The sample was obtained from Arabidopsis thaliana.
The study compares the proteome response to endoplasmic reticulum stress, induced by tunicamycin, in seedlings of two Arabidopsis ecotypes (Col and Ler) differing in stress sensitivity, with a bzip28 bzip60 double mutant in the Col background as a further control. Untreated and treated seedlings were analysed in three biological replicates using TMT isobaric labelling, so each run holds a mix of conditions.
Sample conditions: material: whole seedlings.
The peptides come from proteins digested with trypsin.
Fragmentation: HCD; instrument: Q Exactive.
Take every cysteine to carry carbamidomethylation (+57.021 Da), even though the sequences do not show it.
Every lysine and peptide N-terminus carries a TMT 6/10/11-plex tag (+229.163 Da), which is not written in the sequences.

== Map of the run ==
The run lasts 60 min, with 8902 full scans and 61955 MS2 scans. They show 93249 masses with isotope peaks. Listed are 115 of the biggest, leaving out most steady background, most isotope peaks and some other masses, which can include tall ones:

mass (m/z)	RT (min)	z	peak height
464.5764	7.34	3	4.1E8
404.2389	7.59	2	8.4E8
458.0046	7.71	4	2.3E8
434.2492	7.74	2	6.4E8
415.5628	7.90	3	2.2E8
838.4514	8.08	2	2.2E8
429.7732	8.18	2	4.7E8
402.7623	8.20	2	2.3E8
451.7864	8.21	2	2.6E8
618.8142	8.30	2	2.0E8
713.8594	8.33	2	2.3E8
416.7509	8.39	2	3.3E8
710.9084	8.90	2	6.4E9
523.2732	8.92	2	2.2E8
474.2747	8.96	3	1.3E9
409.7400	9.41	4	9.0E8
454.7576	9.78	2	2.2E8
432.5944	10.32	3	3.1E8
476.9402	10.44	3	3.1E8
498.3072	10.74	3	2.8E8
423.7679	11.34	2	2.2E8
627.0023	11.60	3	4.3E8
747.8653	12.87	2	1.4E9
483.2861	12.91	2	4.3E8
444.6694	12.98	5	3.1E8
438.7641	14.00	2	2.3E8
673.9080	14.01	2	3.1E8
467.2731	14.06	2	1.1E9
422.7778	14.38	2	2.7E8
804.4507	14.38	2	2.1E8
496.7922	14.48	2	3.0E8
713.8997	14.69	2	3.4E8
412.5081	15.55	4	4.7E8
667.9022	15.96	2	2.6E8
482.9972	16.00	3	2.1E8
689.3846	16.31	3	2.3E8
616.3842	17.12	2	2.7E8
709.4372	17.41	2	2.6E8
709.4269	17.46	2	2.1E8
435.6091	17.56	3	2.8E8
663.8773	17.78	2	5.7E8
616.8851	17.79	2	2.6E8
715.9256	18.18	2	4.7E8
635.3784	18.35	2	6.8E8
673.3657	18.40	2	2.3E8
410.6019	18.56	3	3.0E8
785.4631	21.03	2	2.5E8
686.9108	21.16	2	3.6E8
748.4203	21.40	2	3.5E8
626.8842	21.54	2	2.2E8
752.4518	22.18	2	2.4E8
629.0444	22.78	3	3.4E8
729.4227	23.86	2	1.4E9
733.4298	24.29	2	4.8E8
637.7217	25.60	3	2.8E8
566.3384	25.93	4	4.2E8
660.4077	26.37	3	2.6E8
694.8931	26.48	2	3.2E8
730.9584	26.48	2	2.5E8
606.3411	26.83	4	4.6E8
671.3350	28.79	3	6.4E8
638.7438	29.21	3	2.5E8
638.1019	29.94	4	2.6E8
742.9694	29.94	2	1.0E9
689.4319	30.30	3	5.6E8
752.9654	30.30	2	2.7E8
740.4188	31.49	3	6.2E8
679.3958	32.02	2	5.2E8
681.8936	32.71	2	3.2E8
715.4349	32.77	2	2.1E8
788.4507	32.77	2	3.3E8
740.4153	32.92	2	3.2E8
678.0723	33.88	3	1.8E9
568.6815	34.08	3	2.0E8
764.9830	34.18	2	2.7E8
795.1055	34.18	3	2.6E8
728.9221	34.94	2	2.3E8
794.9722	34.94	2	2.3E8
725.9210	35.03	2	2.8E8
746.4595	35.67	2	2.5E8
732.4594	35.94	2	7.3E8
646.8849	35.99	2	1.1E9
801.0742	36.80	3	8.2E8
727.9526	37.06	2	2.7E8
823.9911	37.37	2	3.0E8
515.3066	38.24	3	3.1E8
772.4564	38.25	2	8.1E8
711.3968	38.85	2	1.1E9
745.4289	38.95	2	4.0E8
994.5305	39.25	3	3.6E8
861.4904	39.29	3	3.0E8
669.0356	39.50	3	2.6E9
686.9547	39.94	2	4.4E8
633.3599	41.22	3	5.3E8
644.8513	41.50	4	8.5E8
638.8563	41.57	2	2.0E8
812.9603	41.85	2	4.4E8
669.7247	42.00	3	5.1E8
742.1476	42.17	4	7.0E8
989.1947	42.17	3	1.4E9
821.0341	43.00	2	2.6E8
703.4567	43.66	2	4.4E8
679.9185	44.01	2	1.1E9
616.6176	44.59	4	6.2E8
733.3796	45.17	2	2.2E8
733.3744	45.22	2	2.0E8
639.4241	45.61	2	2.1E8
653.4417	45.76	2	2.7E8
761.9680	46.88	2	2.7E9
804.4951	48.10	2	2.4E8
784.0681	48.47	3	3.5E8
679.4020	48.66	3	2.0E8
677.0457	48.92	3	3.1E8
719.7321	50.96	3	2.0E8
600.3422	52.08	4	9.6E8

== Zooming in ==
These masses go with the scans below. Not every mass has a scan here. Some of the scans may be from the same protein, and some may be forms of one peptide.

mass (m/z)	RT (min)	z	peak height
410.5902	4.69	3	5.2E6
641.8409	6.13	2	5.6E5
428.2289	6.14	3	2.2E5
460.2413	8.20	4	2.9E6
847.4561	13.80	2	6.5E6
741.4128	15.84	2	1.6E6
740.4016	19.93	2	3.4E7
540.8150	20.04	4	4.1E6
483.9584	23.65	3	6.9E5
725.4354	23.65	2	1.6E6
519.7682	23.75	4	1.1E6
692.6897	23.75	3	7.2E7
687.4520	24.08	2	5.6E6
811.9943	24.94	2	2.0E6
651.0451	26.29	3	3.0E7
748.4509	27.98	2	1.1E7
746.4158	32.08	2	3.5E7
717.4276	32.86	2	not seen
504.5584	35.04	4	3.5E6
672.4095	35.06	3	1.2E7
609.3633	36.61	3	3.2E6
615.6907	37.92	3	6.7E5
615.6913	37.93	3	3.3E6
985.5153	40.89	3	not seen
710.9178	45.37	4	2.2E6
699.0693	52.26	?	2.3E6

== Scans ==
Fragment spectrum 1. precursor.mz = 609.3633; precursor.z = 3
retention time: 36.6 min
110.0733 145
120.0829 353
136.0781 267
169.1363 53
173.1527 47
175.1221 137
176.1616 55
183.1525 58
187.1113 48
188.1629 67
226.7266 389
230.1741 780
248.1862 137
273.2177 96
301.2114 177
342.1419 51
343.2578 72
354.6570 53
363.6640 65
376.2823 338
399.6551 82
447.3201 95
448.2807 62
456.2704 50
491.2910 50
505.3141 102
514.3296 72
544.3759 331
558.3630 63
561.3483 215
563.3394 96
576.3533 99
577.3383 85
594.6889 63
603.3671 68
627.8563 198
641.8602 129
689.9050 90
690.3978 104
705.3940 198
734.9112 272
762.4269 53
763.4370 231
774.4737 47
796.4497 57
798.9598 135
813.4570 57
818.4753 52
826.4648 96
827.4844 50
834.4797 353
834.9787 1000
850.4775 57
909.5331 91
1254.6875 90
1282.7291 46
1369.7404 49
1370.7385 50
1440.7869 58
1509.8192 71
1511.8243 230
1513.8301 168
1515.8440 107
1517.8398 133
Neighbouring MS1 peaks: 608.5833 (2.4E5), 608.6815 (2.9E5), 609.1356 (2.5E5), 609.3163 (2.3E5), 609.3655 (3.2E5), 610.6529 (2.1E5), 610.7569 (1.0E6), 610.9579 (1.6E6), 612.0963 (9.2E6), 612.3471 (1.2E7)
Ion assignments: {"376.28": "y1 +K", "447.32": "y2 +A", "544.38": "y3 +P", "796.45": "y5 +TE[Cation:Na]", "909.53": "y6 +L", "561.35": "y8++ +LV", "689.91": "y11++ +GAE", "763.44": "y12++ +F", "301.21": "b1 +A", "448.28": "b2 +F", "505.31": "b3 +G", "576.35": "b4 +A", "705.39": "b5 +E", "818.48": "b6 +L", "1282.73": "b10", "273.22": "a1", "603.37": "parent-H2O+++", "120.08": "Imm-F", "230.17": "tag ion", "690.40": "y11++ iso1"}
Likeliest peptide: AFGAELVLTEPAK with a sodium ion in place of a proton (+21.982 Da) (unlocalised) [good]

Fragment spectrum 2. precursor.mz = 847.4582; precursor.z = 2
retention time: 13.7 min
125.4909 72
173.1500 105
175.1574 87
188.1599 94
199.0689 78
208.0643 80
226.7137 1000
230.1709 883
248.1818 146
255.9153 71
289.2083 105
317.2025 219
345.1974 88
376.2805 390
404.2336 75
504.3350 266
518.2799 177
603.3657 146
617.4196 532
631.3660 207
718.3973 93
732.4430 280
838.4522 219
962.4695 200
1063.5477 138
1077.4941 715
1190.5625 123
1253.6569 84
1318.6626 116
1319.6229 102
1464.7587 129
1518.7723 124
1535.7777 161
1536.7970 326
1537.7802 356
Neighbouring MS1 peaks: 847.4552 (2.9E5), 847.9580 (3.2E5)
Ion assignments: {"376.28": "y1 +K", "504.34": "y2 +Q", "617.42": "y3 +I", "732.44": "y4 +D", "1063.55": "y7 +SED", "317.20": "b1 +S", "404.23": "b2 +S", "518.28": "b4 +GG", "631.37": "b5 +L", "718.40": "b6 +S", "962.47": "b8 +ED", "1077.49": "b9 +D", "1190.56": "b10 +I", "1318.66": "b11 +Q", "289.21": "a1", "603.37": "a5", "838.45": "parent-H2O++", "230.17": "tag ion"}
Likeliest peptide: SSGGLSEDDIQK [firm]

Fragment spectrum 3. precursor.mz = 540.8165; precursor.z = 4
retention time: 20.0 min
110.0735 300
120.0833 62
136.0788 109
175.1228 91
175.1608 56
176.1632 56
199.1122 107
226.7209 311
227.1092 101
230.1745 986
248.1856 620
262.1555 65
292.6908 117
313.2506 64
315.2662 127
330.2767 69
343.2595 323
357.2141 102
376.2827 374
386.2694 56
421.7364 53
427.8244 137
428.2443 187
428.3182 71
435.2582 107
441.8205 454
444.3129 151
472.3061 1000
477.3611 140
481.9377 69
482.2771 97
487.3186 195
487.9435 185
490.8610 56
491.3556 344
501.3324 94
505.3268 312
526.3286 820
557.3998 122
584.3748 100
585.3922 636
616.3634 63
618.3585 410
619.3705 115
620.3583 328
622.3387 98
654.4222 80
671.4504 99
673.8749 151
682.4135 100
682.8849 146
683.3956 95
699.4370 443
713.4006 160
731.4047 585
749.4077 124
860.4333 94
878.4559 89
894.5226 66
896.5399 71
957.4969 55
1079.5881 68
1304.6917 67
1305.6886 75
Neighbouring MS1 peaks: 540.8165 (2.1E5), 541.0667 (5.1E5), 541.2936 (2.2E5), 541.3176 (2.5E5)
Ion assignments: {"376.28": "y1 +K", "505.33": "y2 +E", "620.36": "y3 +D", "749.41": "y4 +E", "878.46": "y5 +E", "618.36": "y6++ +K", "682.88": "y7++ +E", "731.40": "y8++ +P", "487.94": "y8+++", "343.26": "b1 +I", "472.31": "b2 +E", "585.39": "b3 +L", "699.44": "b4 +N", "487.32": "y2-H2O", "860.43": "y5-H2O", "673.87": "y7-H2O++", "682.41": "b4-NH3", "315.27": "a1", "444.31": "a2", "557.40": "a3", "671.45": "a4", "199.11": "internal PE-CO", "227.11": "internal PE", "584.37": "internal PEK", "616.36": "internal EKE", "957.50": "internal PEKEED", "230.17": "tag ion", "683.40": "y7++ iso1"}
Likeliest peptide: IELNPEKEEDEK [firm]

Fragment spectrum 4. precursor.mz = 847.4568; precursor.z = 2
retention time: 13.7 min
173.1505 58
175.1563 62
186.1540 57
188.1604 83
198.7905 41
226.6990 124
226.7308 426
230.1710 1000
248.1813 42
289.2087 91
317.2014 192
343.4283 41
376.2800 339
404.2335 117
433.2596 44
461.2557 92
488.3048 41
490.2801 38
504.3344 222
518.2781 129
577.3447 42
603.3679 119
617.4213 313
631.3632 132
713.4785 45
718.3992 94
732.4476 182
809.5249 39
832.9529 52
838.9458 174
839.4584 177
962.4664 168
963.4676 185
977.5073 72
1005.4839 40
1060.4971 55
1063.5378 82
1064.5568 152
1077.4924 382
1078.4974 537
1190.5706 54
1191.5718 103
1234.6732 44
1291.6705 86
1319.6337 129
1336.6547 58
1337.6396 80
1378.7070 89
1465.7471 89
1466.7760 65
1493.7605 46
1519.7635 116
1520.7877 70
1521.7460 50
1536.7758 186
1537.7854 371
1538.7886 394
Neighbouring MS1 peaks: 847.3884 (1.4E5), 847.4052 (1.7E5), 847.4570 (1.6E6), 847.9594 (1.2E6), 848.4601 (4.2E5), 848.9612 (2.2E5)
The same precursor as scan 2 and at about the same time. The peaks in common include scan 2's b8, b9, b10, y1, y2, y3, y4 and y7.
Ion assignments: {"376.28": "y1 +K", "504.33": "y2 +Q", "617.42": "y3 +I", "732.45": "y4 +D", "1063.54": "y7 +SED", "317.20": "b1 +S", "404.23": "b2 +S", "461.26": "b3 +G", "518.28": "b4 +G", "631.36": "b5 +L", "718.40": "b6 +S", "962.47": "b8 +ED", "1077.49": "b9 +D", "1190.57": "b10 +I", "289.21": "a1", "433.26": "a3", "490.28": "a4", "603.37": "a5", "838.95": "parent-NH3++", "230.17": "tag ion", "839.46": "parent-NH3++ iso1", "963.47": "b8 iso1"}
Likeliest peptide: SSGGLSEDDIQK [good]

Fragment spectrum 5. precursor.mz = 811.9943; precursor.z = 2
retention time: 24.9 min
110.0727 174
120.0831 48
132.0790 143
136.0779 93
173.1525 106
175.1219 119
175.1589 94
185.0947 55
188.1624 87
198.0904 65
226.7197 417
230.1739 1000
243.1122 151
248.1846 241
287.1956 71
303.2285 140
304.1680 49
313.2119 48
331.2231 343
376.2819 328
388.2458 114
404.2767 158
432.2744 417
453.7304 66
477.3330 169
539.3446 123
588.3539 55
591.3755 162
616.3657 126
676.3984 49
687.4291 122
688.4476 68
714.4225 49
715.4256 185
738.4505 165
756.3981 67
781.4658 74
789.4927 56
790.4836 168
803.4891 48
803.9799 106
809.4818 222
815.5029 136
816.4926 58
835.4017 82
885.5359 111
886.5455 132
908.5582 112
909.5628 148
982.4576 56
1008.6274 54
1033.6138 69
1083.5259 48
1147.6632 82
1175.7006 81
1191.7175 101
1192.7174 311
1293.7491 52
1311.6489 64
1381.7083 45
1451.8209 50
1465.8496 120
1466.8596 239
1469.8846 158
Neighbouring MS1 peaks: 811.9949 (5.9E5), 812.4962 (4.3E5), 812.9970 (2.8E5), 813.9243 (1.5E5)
Ion assignments: {"376.28": "y1 +K", "477.33": "y2 +T", "591.38": "y3 +N", "738.45": "y4 +F", "809.48": "y5 +A", "908.56": "y6 +V", "1191.72": "y9 +PSV", "331.22": "b1 +T", "432.27": "b2 +T", "616.37": "b4 +PS", "715.43": "b5 +V", "885.54": "b7 +VA", "303.23": "a1", "404.28": "a2", "687.43": "a5", "803.49": "parent-NH3++", "120.08": "Imm-F", "230.17": "tag ion"}
Likeliest peptide: TTPSVVAFNTK [firm]

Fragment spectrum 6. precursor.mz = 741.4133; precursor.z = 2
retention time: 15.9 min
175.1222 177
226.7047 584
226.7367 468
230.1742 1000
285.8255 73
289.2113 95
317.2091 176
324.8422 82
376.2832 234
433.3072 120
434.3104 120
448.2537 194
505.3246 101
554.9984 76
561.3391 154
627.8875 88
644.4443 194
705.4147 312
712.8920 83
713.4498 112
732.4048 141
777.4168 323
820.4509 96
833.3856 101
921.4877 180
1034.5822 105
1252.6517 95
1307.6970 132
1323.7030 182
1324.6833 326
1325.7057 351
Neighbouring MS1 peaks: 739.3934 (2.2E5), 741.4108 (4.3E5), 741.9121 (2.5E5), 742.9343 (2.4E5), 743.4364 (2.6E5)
Ion assignments: {"376.28": "y1 +K", "505.32": "y2 +E", "705.41": "y4 +AE", "820.45": "y5 +D", "921.49": "y6 +T", "1034.58": "y7 +I", "317.21": "b1 +S", "448.25": "b2 +M", "561.34": "b3 +I", "777.42": "b5 +TD", "289.21": "a1", "732.40": "parent-H2O++", "230.17": "tag ion"}
Likeliest peptide: SMITDAEEK [firm]

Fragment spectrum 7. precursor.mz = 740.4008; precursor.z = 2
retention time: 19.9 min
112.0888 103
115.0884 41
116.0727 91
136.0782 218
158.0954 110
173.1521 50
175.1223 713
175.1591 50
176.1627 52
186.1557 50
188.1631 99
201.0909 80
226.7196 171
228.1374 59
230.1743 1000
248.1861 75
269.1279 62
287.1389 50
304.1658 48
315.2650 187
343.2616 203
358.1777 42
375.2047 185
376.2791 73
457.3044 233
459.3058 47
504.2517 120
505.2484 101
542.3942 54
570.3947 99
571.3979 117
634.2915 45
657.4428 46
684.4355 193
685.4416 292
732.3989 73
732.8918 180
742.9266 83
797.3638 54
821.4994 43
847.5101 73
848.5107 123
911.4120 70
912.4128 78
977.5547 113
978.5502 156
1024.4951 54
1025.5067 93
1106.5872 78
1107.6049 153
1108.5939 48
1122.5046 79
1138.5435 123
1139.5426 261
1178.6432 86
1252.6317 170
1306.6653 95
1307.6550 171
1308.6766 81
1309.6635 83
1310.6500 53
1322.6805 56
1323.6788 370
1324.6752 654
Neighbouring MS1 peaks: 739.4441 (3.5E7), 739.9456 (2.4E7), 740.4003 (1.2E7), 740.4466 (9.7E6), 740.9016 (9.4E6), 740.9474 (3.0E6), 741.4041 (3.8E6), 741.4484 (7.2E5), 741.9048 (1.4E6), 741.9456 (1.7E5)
Ion assignments: {"175.12": "y1 +R", "304.17": "y2 +E", "375.20": "y3 +A", "504.25": "y4 +E", "343.26": "b1 +L", "457.30": "b2 +N", "570.39": "b3 +L", "684.44": "b4 +N", "847.51": "b5 +Y", "158.10": "y1-NH3", "287.14": "y2-NH3", "358.18": "y3-NH3", "315.27": "a1", "542.39": "a3", "505.25": "internal NLNY", "112.09": "Imm-R-NH3", "136.08": "Imm-Y", "230.17": "tag ion"}
Likeliest peptide: LNLNYEEAER [firm]

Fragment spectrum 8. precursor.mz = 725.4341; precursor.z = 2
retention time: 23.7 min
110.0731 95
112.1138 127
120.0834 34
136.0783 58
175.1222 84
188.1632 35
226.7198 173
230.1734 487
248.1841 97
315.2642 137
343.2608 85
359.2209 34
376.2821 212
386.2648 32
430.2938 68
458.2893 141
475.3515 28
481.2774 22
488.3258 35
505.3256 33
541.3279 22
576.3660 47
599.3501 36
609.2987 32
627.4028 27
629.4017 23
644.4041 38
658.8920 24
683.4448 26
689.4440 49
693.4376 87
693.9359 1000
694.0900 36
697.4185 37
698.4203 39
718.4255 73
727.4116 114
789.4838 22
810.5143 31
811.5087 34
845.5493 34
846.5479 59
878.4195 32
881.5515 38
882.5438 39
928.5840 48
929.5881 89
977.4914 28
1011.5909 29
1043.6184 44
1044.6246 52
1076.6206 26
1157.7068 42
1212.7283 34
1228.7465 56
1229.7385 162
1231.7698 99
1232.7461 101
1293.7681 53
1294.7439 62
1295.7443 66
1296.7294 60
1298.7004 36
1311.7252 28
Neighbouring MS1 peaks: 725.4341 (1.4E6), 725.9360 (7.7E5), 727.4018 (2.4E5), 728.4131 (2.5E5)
Ion assignments: {"376.28": "y1 +K", "505.33": "y2 +E", "576.37": "y3 +A", "845.55": "y6 +GVL", "343.26": "b1 +I", "458.29": "b2 +D", "928.58": "y7-CH4SO", "1043.62": "y8-CH4SO", "541.33": "b3-CH4SO", "697.42": "b5-CH4SO", "810.51": "b6-CH4SO", "881.55": "b7-CH4SO", "315.26": "a1", "430.29": "a2", "693.44": "parent-CH4SO++", "230.17": "tag ion", "882.54": "b7-CH4SO iso1", "1044.62": "y8-CH4SO iso1"}
Likeliest peptide: IDM[Oxidation]GVLAEK [firm]

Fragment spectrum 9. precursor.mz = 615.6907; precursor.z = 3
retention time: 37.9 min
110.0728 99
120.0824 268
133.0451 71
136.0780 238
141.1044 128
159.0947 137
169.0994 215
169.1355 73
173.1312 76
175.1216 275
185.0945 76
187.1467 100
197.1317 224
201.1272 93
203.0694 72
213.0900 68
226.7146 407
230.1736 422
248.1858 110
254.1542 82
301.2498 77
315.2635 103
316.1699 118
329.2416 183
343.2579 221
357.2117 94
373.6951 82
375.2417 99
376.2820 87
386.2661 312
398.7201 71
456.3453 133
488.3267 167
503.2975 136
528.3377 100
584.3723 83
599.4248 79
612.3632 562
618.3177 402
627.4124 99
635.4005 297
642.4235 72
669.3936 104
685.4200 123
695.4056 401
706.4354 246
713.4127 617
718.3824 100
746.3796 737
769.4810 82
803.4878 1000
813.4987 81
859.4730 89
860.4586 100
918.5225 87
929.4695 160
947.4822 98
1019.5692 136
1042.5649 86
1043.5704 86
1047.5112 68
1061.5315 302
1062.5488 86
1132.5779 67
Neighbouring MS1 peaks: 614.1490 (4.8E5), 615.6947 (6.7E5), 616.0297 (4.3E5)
Ion assignments: {"175.12": "y1 +R", "375.24": "y3 +VT", "488.33": "y4 +L", "635.40": "y5 +F", "706.44": "y6 +A", "803.49": "y7 +P", "918.52": "y8 +D", "1019.57": "y9 +T", "329.24": "b1 +V", "386.27": "b2 +G", "612.36": "b4 +PE", "713.41": "b5 +T", "1042.56": "b8 +ITD", "695.41": "b5-H2O", "301.25": "a1", "584.37": "a4", "685.42": "a5", "141.10": "internal PA-CO", "169.10": "internal PA", "173.13": "internal VT-CO", "185.09": "internal DP-CO", "201.13": "internal VT", "213.09": "internal DP", "316.17": "internal PAF", "120.08": "Imm-F", "230.17": "tag ion", "1043.57": "b8 iso1"}
Likeliest peptide: VGPETITDPAFLVTR [firm]

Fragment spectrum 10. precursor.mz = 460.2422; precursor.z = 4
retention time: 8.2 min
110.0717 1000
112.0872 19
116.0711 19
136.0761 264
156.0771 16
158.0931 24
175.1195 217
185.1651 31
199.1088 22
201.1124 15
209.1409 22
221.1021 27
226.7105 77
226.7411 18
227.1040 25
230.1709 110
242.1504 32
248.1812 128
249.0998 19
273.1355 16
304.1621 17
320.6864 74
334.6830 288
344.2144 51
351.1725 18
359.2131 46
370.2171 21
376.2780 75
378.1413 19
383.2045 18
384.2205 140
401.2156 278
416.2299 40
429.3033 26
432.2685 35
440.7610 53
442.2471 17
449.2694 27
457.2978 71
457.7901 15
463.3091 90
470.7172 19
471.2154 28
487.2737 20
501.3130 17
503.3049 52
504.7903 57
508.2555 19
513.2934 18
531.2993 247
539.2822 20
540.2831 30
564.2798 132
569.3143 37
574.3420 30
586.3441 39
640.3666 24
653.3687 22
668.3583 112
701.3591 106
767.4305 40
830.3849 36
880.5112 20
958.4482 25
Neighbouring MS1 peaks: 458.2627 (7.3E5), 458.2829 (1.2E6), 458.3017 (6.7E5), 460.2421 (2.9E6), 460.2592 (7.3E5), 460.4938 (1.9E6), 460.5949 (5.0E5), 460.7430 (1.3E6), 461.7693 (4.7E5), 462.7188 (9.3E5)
Ion assignments: {"175.12": "y1 +R", "304.16": "y2 +E", "401.22": "y3 +P", "201.11": "y3++", "564.28": "y4 +Y", "351.17": "y5++ +H", "830.38": "y6 +E", "958.45": "y7 +Q", "359.21": "b1 +E", "531.30": "b3 +TA", "668.36": "b4 +H", "334.68": "b4++", "767.43": "b5 +V", "384.22": "b5++", "880.51": "b6 +L", "440.76": "b6++", "504.79": "b7++ +Q", "569.31": "b8++ +E", "158.09": "y1-NH3", "383.20": "y3-H2O", "470.72": "y7-H2O++", "471.22": "y7-NH3++", "442.25": "b2-H2O", "513.29": "b3-H2O", "432.27": "a2", "503.30": "a3", "640.37": "a4", "199.11": "internal PE-CO", "227.10": "internal PE", "242.15": "internal LQ", "508.26": "internal LQEH", "110.07": "Imm-H", "112.09": "Imm-R-NH3", "136.08": "Imm-Y", "230.17": "tag ion"}
Likeliest peptide: ETAHVLQEHYPER [good]

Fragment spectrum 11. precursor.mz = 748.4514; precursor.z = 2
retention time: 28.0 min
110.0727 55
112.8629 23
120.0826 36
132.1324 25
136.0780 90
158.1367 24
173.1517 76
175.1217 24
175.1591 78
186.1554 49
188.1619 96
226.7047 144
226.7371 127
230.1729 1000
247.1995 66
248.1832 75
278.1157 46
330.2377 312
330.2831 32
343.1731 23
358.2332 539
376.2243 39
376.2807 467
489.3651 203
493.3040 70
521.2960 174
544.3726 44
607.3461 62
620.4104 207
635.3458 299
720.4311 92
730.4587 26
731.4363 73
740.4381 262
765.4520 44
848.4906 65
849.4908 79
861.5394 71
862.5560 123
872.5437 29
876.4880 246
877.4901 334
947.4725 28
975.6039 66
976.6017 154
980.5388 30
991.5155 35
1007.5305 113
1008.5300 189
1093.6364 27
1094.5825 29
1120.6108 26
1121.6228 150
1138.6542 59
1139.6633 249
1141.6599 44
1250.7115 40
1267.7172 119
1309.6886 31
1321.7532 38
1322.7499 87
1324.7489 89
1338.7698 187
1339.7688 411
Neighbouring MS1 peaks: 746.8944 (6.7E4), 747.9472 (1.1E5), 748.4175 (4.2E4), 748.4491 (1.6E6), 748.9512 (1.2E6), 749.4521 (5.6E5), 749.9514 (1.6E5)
Ion assignments: {"376.28": "y1 +K", "489.37": "y2 +L", "620.41": "y3 +M", "861.54": "y5 +LQ", "975.60": "y6 +N", "1138.65": "y7 +Y", "358.23": "b1 +Q", "521.30": "b2 +Y", "635.35": "b3 +N", "876.49": "b5 +LQ", "1007.53": "b6 +M", "1120.61": "b7 +L", "730.46": "y4-H2O", "731.44": "y4-NH3", "1121.62": "y7-NH3", "330.24": "a1", "493.30": "a2", "607.35": "a3", "848.49": "a5", "136.08": "Imm-Y", "230.17": "tag ion"}
Likeliest peptide: QYNLQMLK [firm]

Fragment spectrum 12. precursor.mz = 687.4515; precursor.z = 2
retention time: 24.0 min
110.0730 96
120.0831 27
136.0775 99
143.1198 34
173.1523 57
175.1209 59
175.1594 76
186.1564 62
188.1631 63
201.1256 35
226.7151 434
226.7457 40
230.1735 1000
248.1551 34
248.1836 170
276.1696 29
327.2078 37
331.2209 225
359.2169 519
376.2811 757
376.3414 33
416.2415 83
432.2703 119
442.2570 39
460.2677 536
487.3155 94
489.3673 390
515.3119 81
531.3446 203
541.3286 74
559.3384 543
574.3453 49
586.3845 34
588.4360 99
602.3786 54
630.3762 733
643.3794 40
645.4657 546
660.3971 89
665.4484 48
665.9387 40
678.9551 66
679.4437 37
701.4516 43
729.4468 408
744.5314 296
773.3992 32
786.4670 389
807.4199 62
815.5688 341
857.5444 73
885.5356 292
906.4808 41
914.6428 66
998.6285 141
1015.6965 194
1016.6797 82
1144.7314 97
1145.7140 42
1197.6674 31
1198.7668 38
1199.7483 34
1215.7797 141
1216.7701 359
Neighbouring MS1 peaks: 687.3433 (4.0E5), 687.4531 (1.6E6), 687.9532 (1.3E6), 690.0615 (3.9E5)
Ion assignments: {"376.28": "y1 +K", "489.37": "y2 +L", "645.47": "y3 +R", "815.57": "y5 +VA", "914.64": "y6 +V", "331.22": "b1 +T", "460.27": "b2 +E", "559.34": "b3 +V", "729.45": "b5 +VA", "885.54": "b6 +R", "998.63": "b7 +L", "442.26": "b2-H2O", "541.33": "b3-H2O", "432.27": "a2", "531.34": "a3", "701.45": "a5", "857.54": "a6", "678.96": "parent-NH3++", "230.17": "tag ion"}
Likeliest peptide: TEVVARLK [fair]; alternatively TEVAVRLK [speculative]

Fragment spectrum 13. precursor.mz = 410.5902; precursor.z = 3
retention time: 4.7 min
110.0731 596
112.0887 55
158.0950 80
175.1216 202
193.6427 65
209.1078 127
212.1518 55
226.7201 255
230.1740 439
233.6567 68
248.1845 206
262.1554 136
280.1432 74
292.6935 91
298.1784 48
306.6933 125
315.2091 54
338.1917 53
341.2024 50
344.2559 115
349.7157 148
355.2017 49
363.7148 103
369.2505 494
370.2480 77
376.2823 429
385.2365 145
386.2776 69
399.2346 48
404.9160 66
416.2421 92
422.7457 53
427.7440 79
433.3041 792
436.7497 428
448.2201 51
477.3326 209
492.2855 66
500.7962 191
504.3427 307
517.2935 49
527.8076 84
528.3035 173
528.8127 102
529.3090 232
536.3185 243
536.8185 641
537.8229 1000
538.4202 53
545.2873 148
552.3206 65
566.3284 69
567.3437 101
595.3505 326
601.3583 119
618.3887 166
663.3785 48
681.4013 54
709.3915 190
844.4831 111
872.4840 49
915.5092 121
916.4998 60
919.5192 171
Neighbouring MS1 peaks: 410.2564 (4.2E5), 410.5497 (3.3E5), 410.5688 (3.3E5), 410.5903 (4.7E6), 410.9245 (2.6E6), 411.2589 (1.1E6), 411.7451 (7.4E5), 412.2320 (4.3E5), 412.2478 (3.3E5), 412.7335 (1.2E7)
Ion assignments: {"376.28": "y1 +K", "433.30": "y2 +G", "504.34": "y3 +A", "618.39": "y4 +N", "844.48": "y6 +PE", "422.75": "y6++", "386.28": "b1 +R", "193.64": "b1++", "306.69": "b3++ +PE", "363.71": "b4++ +N", "399.23": "b5++ +A", "427.74": "b6++ +G", "601.36": "y4-NH3", "233.66": "b2-NH3++", "595.35": "b3-NH3", "298.18": "b3-NH3++", "709.39": "b4-NH3", "355.20": "b4-NH3++", "404.92": "parent-NH3+++", "112.09": "Imm-R-NH3", "230.17": "tag ion"}
Likeliest peptide: RPENAGK [firm]

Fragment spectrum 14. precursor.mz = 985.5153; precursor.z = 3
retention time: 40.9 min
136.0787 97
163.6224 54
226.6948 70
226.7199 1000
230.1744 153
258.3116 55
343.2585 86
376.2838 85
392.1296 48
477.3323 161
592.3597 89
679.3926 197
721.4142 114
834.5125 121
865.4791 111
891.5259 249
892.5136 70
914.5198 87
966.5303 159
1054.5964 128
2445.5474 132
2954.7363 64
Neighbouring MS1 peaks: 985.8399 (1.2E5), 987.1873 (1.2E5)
Ion assignments: {"376.28": "y1 +K", "477.33": "y2 +T", "592.36": "y3 +D", "679.39": "y4 +S", "865.48": "y5 +W", "966.53": "y6 +T", "343.26": "b1 +I", "721.41": "b4 +YSQ", "834.51": "b5 +L", "891.53": "b6 +G", "1054.60": "b7 +Y", "136.08": "Imm-Y", "230.17": "tag ion"}
Likeliest peptide: IYSQLGYTEDQFNSITWSDTK [firm]

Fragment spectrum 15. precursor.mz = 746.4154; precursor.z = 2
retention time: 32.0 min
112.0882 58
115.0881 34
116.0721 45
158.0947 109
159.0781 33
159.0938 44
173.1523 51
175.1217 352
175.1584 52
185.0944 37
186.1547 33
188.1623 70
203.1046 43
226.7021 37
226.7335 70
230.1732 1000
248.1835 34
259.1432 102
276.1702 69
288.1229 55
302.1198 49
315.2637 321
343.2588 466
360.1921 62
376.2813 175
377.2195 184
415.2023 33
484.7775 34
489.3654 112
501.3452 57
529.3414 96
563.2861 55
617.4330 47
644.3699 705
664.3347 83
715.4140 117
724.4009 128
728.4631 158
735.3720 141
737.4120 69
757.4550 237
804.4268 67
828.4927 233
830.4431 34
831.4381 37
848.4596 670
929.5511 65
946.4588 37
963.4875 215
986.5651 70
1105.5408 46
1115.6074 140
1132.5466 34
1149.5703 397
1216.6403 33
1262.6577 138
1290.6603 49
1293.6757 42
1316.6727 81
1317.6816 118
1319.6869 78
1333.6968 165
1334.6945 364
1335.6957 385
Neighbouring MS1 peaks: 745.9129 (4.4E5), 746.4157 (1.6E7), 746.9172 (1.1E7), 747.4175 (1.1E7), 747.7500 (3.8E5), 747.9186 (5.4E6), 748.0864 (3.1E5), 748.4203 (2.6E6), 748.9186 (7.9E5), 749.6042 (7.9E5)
Ion assignments: {"175.12": "y1 +R", "276.17": "y2 +T", "377.22": "y3 +T", "563.29": "y5 +GE", "664.33": "y6 +T", "735.37": "y7 +A", "848.46": "y8 +L", "963.49": "y9 +D", "1149.57": "y10 +W", "343.26": "b1 +L", "529.34": "b2 +W", "644.37": "b3 +D", "757.46": "b4 +L", "828.49": "b5 +A", "986.57": "b7 +TG", "1115.61": "b8 +E", "158.09": "y1-NH3", "259.14": "y2-NH3", "360.19": "y3-NH3", "830.44": "y8-H2O", "831.44": "y8-NH3", "946.46": "y9-NH3", "1132.55": "y10-NH3", "315.26": "a1", "501.35": "a2", "737.41": "parent-H2O++", "159.08": "internal TG", "185.09": "internal TT-H2O", "203.10": "internal TT", "288.12": "internal TGE", "302.12": "internal WD", "415.20": "internal WDL", "112.09": "Imm-R-NH3", "159.09": "Imm-W", "230.17": "tag ion"}
Likeliest peptide: LWDLATGETTR [firm]

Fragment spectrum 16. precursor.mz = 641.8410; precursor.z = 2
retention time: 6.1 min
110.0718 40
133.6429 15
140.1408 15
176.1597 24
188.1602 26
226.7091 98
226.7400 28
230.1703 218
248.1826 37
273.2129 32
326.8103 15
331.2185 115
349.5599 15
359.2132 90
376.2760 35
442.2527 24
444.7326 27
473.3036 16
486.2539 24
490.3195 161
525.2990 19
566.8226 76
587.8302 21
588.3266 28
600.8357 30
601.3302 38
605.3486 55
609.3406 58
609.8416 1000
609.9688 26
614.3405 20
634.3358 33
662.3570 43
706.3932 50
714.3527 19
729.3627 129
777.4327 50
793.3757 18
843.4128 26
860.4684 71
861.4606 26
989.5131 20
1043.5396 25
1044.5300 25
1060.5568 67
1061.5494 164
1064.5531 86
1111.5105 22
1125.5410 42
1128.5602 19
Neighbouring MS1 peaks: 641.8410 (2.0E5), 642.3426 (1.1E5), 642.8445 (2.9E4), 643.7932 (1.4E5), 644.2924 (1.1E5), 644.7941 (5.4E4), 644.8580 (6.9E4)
Ion assignments: {"376.28": "y1 +K", "490.32": "y2 +N", "605.35": "y3 +D", "706.39": "y4 +T", "777.43": "y5 +A", "359.21": "b1 +E", "860.47": "y6-CH4SO", "442.25": "b2-CH4SO", "614.34": "b4-CH4SO", "729.36": "b5-CH4SO", "843.41": "b6-CH4SO", "331.22": "a1", "609.84": "parent-CH4SO++", "230.17": "tag ion", "861.46": "y6-CH4SO iso1"}
Likeliest peptide: EM[Oxidation]ATDNK [good]

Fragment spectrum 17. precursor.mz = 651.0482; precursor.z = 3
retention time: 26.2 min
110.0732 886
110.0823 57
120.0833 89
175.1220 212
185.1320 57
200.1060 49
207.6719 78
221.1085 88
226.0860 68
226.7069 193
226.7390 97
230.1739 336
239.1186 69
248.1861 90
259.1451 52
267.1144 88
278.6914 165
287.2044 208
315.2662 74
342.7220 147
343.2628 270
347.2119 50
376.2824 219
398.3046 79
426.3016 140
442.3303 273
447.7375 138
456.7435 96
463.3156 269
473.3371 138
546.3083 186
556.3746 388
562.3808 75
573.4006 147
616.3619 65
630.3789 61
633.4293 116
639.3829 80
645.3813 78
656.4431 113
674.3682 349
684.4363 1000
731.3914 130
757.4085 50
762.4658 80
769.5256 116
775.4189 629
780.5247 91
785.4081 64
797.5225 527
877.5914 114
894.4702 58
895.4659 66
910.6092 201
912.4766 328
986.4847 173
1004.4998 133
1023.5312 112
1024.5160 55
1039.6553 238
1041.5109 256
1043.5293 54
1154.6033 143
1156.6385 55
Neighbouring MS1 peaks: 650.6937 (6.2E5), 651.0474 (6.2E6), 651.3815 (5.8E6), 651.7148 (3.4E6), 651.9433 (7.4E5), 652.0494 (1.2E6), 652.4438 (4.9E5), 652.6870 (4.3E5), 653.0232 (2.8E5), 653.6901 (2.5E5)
Ion assignments: {"175.12": "y1 +R", "347.21": "y3 +AT", "546.31": "y5 +AQ", "674.37": "y6 +Q", "775.42": "y7 +T", "912.48": "y8 +H", "456.74": "y8++", "1154.60": "y10 +LE", "343.26": "b1 +L", "442.33": "b2 +V", "556.37": "b3 +N", "684.44": "b4 +Q", "797.52": "b5 +L", "910.61": "b6 +L", "1039.66": "b7 +E", "639.38": "b9++ +HT", "259.15": "y2-NH3", "757.41": "y7-H2O", "894.47": "y8-H2O", "447.74": "y8-H2O++", "630.38": "b9-H2O++", "315.27": "a1", "656.44": "a4", "769.53": "a5", "200.11": "internal QA", "221.11": "internal HT-H2O", "239.12": "internal HT", "267.11": "internal EH", "110.07": "Imm-H", "230.17": "tag ion", "895.47": "y8-H2O iso1"}
Likeliest peptide: LVNQLLEHTQAQATR [firm]
Probably co-isolated: GSLEDEGSLAEAVSK (3+, m/z 650.70): y1 376.28, y2 463.32, y3 562.38, b4 616.36, y4 633.43, b5 731.39, y5 762.47, b8 1004.50

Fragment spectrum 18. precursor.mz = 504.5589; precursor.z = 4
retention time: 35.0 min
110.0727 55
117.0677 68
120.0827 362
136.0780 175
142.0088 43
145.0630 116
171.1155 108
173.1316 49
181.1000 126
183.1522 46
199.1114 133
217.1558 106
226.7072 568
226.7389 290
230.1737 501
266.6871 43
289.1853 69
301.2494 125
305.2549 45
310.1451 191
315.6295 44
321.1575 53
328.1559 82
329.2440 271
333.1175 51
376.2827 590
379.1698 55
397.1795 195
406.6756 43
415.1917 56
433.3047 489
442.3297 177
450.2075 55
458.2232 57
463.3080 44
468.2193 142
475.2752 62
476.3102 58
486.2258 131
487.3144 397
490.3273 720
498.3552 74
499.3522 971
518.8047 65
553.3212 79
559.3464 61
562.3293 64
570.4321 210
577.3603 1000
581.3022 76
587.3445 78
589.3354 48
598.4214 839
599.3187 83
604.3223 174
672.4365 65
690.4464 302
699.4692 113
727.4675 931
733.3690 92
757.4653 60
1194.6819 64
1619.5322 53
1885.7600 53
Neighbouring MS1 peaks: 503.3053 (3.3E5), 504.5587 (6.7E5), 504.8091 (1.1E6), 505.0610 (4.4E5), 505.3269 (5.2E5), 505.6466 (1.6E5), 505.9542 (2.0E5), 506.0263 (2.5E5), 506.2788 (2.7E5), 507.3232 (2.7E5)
Ion assignments: {"376.28": "y1 +K", "433.30": "y2 +G", "217.16": "y2++", "490.33": "y3 +G", "577.36": "y4 +S", "289.19": "y4++", "690.45": "y5 +L", "329.24": "b1 +V", "442.33": "b2 +I", "499.35": "b3 +G", "598.42": "b4 +V", "727.47": "b5 +E", "559.35": "y4-H2O", "672.44": "y5-H2O", "587.34": "y10-H2O++", "1194.68": "b10-H2O", "301.25": "a1", "570.43": "a4", "699.47": "a5", "117.07": "internal SG-CO", "145.06": "internal SG", "171.12": "internal IG", "181.10": "internal PT-H2O", "199.11": "internal PT", "310.15": "internal EPT-H2O", "328.16": "internal EPT", "415.19": "internal PTES", "486.23": "internal PTESA", "599.32": "internal PTESAI", "230.17": "tag ion"}
Likeliest peptide: VIGVEPTESAILSGGK [firm]

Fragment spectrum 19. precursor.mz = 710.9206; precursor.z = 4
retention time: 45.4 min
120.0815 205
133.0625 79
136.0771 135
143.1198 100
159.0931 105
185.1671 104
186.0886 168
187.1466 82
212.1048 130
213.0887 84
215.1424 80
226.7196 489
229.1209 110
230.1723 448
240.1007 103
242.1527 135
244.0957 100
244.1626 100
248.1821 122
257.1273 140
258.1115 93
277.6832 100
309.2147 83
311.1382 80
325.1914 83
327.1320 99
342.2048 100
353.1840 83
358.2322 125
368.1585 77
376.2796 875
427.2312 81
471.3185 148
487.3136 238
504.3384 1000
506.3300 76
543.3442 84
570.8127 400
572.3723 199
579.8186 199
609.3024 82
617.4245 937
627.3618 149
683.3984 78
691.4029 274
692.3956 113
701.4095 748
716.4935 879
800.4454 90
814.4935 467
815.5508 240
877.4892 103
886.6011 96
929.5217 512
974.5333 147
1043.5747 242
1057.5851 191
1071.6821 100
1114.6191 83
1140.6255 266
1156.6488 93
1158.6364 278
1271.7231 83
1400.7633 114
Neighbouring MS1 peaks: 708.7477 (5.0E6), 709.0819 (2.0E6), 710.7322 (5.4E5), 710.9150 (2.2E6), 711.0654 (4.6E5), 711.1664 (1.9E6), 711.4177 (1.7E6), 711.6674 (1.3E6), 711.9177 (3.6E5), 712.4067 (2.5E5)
Ion assignments: {"376.28": "y1 +K", "504.34": "y2 +Q", "617.42": "y3 +I", "309.21": "y3++", "716.49": "y4 +V", "886.60": "y6 +AV", "1071.68": "y8 +AN", "358.23": "b1 +Q", "471.32": "b2 +L", "572.37": "b3 +T", "701.41": "b4 +E", "814.49": "b5 +L", "929.52": "b6 +D", "1057.59": "b7 +Q", "1158.64": "b8 +T", "1271.72": "b9 +I", "1400.76": "b10 +E", "487.31": "y2-NH3", "244.16": "y2-NH3++", "683.40": "b4-H2O", "1140.63": "b8-H2O", "186.09": "internal AN", "187.15": "internal LT-CO", "215.14": "internal LT", "229.12": "internal LD", "240.10": "internal EQ-H2O", "242.15": "internal IQ", "244.10": "internal DQ", "257.13": "internal QAG", "258.11": "internal EQ", "230.17": "tag ion"}
Likeliest peptide: QLTELDQTIEQAGIANAVVIQK [firm]

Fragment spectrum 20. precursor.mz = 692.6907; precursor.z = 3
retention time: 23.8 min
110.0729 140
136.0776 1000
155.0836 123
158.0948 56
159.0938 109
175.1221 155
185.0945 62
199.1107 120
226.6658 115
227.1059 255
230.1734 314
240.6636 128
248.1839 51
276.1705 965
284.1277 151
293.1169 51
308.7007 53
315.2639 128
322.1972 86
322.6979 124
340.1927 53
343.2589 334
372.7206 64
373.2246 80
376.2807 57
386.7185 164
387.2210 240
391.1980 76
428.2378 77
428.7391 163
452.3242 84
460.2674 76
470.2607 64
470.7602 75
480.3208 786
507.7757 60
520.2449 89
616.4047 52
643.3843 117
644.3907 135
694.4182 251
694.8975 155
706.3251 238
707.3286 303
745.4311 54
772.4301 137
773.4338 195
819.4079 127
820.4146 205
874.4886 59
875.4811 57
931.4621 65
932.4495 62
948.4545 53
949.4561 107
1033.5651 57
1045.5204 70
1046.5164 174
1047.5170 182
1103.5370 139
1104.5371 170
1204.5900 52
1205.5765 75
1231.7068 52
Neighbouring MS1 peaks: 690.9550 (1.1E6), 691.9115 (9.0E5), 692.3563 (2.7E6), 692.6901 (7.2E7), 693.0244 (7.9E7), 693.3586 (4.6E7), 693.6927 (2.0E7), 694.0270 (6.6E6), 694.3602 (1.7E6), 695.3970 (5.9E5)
Ion assignments: {"175.12": "y1 +R", "276.17": "y2 +T", "391.20": "y3 +D", "520.24": "y4 +E", "706.33": "y5 +W", "819.41": "y6 +I", "948.45": "y7 +E", "1045.52": "y8 +P", "343.26": "b1 +I", "480.32": "b2 +H", "240.66": "b2++", "643.38": "b3 +Y", "322.20": "b3++", "772.43": "b4 +E", "386.72": "b4++", "158.09": "y1-NH3", "428.24": "b5-H2O++", "315.26": "a1", "452.32": "a2", "155.08": "internal GP", "199.11": "internal PE-CO", "227.11": "internal PE", "284.13": "internal GPE", "293.12": "internal YE", "340.19": "internal PEI", "110.07": "Imm-H", "136.08": "Imm-Y", "159.09": "Imm-W", "230.17": "tag ion"}
Likeliest peptide: IHYETTGPEIWEDTR [firm]

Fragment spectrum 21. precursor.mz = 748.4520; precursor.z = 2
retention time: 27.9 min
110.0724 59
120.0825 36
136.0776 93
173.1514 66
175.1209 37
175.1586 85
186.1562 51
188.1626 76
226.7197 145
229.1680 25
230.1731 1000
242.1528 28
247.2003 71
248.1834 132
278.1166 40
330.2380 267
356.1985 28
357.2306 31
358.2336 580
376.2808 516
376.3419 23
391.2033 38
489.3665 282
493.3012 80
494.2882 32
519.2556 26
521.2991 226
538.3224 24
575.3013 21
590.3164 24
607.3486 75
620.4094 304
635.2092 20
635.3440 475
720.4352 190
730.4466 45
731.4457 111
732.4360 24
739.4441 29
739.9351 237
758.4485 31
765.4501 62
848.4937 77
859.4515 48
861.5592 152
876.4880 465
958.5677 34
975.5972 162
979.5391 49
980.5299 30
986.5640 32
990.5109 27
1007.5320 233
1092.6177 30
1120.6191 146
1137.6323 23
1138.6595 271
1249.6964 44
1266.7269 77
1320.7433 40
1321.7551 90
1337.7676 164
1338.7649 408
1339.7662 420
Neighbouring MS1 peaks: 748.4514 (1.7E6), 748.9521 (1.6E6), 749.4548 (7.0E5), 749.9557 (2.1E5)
The same precursor as scan 11 and at about the same time. Shared peaks include that scan's b6, b7, y1, y2, y3, y5, y6 and y7.
Ion assignments: {"376.28": "y1 +K", "489.37": "y2 +L", "620.41": "y3 +M", "861.56": "y5 +LQ", "975.60": "y6 +N", "1138.66": "y7 +Y", "358.23": "b1 +Q", "521.30": "b2 +Y", "635.34": "b3 +N", "876.49": "b5 +LQ", "1007.53": "b6 +M", "1120.62": "b7 +L", "731.45": "y4-NH3", "958.57": "y6-NH3", "990.51": "b6-NH3", "330.24": "a1", "493.30": "a2", "607.35": "a3", "848.49": "a5", "979.54": "a6", "1092.62": "a7", "739.44": "parent-H2O++", "739.94": "parent-NH3++", "242.15": "internal LQ", "278.12": "internal YN", "356.20": "internal NLQ", "391.20": "internal YNL", "519.26": "internal YNLQ", "136.08": "Imm-Y", "230.17": "tag ion", "980.53": "a6 iso1"}
Likeliest peptide: QYNLQMLK [firm]

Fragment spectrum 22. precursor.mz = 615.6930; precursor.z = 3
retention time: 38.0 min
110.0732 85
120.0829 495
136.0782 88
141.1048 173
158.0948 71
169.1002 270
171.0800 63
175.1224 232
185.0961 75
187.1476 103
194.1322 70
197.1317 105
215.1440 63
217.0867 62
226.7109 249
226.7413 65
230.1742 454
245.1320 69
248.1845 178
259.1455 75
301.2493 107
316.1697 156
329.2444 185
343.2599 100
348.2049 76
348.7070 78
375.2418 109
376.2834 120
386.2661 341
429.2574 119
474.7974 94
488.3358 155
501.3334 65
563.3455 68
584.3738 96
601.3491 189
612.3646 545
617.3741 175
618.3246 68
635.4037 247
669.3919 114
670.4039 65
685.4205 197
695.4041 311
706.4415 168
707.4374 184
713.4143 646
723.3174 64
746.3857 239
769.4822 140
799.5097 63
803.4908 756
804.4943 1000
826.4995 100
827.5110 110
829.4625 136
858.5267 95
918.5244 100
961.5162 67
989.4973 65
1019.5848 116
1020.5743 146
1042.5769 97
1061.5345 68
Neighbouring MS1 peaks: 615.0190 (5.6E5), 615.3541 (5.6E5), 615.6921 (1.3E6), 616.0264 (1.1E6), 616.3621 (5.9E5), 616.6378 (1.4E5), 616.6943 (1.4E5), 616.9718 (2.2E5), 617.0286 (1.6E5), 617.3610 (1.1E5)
The same precursor as scan 9 and at about the same time. The peaks in common include scan 9's y1, y3, y4, y5, y6, y7, y8 and y9.
Ion assignments: {"175.12": "y1 +R", "375.24": "y3 +VT", "488.34": "y4 +L", "635.40": "y5 +F", "706.44": "y6 +A", "803.49": "y7 +P", "918.52": "y8 +D", "1019.58": "y9 +T", "329.24": "b1 +V", "386.27": "b2 +G", "612.36": "b4 +PE", "713.41": "b5 +T", "826.50": "b6 +I", "1042.58": "b8 +TD", "158.09": "y1-NH3", "259.15": "y2-NH3", "695.40": "b5-H2O", "301.25": "a1", "584.37": "a4", "685.42": "a5", "141.10": "internal PA-CO", "169.10": "internal PA", "187.15": "internal TI-CO", "197.13": "internal TI-H2O", "215.14": "internal TI", "217.09": "internal TD", "316.17": "internal PAF", "429.26": "internal PAFL", "120.08": "Imm-F", "230.17": "tag ion", "1020.57": "y9 iso1"}
Likeliest peptide: VGPETITDPAFLVTR [firm]

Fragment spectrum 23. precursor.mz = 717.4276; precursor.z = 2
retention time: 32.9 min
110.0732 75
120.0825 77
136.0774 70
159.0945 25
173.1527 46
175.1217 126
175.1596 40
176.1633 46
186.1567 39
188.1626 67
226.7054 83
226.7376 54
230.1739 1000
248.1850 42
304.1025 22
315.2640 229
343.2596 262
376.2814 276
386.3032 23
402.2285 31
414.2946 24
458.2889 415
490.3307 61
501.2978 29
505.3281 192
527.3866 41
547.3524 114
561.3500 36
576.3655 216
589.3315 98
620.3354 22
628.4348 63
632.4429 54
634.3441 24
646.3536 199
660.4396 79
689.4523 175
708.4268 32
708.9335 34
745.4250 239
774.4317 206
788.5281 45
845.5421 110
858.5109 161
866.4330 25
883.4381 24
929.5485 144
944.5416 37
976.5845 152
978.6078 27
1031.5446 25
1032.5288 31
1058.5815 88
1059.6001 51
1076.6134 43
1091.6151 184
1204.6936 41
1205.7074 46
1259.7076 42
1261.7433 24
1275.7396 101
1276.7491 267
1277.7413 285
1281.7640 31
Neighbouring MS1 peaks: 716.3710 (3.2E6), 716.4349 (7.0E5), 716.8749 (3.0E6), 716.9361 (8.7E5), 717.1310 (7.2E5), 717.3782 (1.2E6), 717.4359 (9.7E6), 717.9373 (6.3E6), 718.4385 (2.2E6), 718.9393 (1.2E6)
Compared with scan 8, the neutral mass is about 16.01 Da lighter. The peaks in common include scan 8's b1, b2, y1, y2, y3 and y6.
Ion assignments: {"376.28": "y1 +K", "505.33": "y2 +E", "576.37": "y3 +A", "689.45": "y4 +L", "788.53": "y5 +V", "845.54": "y6 +G", "976.58": "y7 +M", "1091.62": "y8 +D", "343.26": "b1 +I", "458.29": "b2 +D", "589.33": "b3 +M", "646.35": "b4 +G", "745.43": "b5 +V", "858.51": "b6 +L", "929.55": "b7 +A", "315.26": "a1", "708.43": "parent-H2O++", "304.10": "internal DMG", "230.17": "tag ion", "708.93": "parent-H2O++ iso1"}
Likeliest peptide: IDMGVLAEK [good]

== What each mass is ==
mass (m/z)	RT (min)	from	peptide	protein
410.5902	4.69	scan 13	RPENAGK	OASB (or a close relative)
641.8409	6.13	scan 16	EM[Oxidation]ATDNK	HSP70-10
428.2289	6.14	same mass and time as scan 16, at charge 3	EM[Oxidation]ATDNK	HSP70-10
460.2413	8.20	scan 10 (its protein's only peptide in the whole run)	ETAHVLQEHYPER	CRAL-TRIO domain-containing protein (A0A5S9XRC2) (rests on one peptide)
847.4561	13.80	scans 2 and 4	SSGGLSEDDIQK	HSP70-10
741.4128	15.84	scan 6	SMITDAEEK	OASB
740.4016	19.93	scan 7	LNLNYEEAER	TIF3E1
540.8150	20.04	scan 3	IELNPEKEEDEK	OVA1
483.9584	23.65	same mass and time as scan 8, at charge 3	IDM[Oxidation]GVLAEK	TIF3E1
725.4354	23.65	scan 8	IDM[Oxidation]GVLAEK	TIF3E1
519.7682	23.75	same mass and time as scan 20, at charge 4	IHYETTGPEIWEDTR	OASB
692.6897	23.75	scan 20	IHYETTGPEIWEDTR	OASB
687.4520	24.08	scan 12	TEVVARLK (uncertain)	TIF3E1, if the peptide is right
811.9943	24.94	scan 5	TTPSVVAFNTK	HSP70-10
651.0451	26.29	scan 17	LVNQLLEHTQAQATR	TIF3E1
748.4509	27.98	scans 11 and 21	QYNLQMLK	TIF3E1
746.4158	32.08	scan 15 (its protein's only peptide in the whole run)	LWDLATGETTR	RACK1C (rests on one peptide)
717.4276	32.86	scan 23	IDMGVLAEK	TIF3E1
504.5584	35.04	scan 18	VIGVEPTESAILSGGK	OASB
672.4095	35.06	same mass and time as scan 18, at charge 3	VIGVEPTESAILSGGK	OASB
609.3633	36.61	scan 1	AFGAELVLTEPAK and a sodium ion in place of a proton (+21.982 Da), position not fixed by the fragments	OASB
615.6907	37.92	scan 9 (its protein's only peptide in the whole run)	VGPETITDPAFLVTR	U3 small nucleolar ribonucleoprotein protein IMP3 (A0A7G2F8N7) (rests on one peptide)
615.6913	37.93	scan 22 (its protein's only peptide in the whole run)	VGPETITDPAFLVTR	U3 small nucleolar ribonucleoprotein protein IMP3 (A0A7G2F8N7) (rests on one peptide)
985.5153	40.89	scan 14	IYSQLGYTEDQFNSITWSDTK	OVA1
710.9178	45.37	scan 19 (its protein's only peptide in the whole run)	QLTELDQTIEQAGIANAVVIQK	PUX5 (rests on one peptide)
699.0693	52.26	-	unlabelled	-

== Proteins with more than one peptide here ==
- Scans 1, 6, 13, 18 and 20: 5 peptides of Cysteine synthase, chloroplastic/chromoplastic (OASB, P47999). These scans cover residues 122-130, 181-193, 226-240, 272-287 and 353-359 of its 392 residues. 1 of the peptides could also come from a close relative.
- Scans 2, 4, 5 and 16: 3 peptides of Heat shock 70 kDa protein 10, mitochondrial (HSP70-10, Q9LDZ0). These scans cover residues 90-100, 495-501 and 552-563 of its 682 residues.
- Scans 3 and 14: 2 peptides of Methionine--tRNA ligase, chloroplastic/mitochondrial (OVA1, Q9M2T9). These scans cover residues 540-560 and 580-591 of its 616 residues.
- Scans 7, 8, 11, 17, 21 and 23: 4 peptides of Eukaryotic translation initiation factor 3 subunit E (TIF3E1, Q9C5Z3). These scans cover residues 114-121, 360-378 and 427-441 of its 441 residues. Scan 12 may belong here too.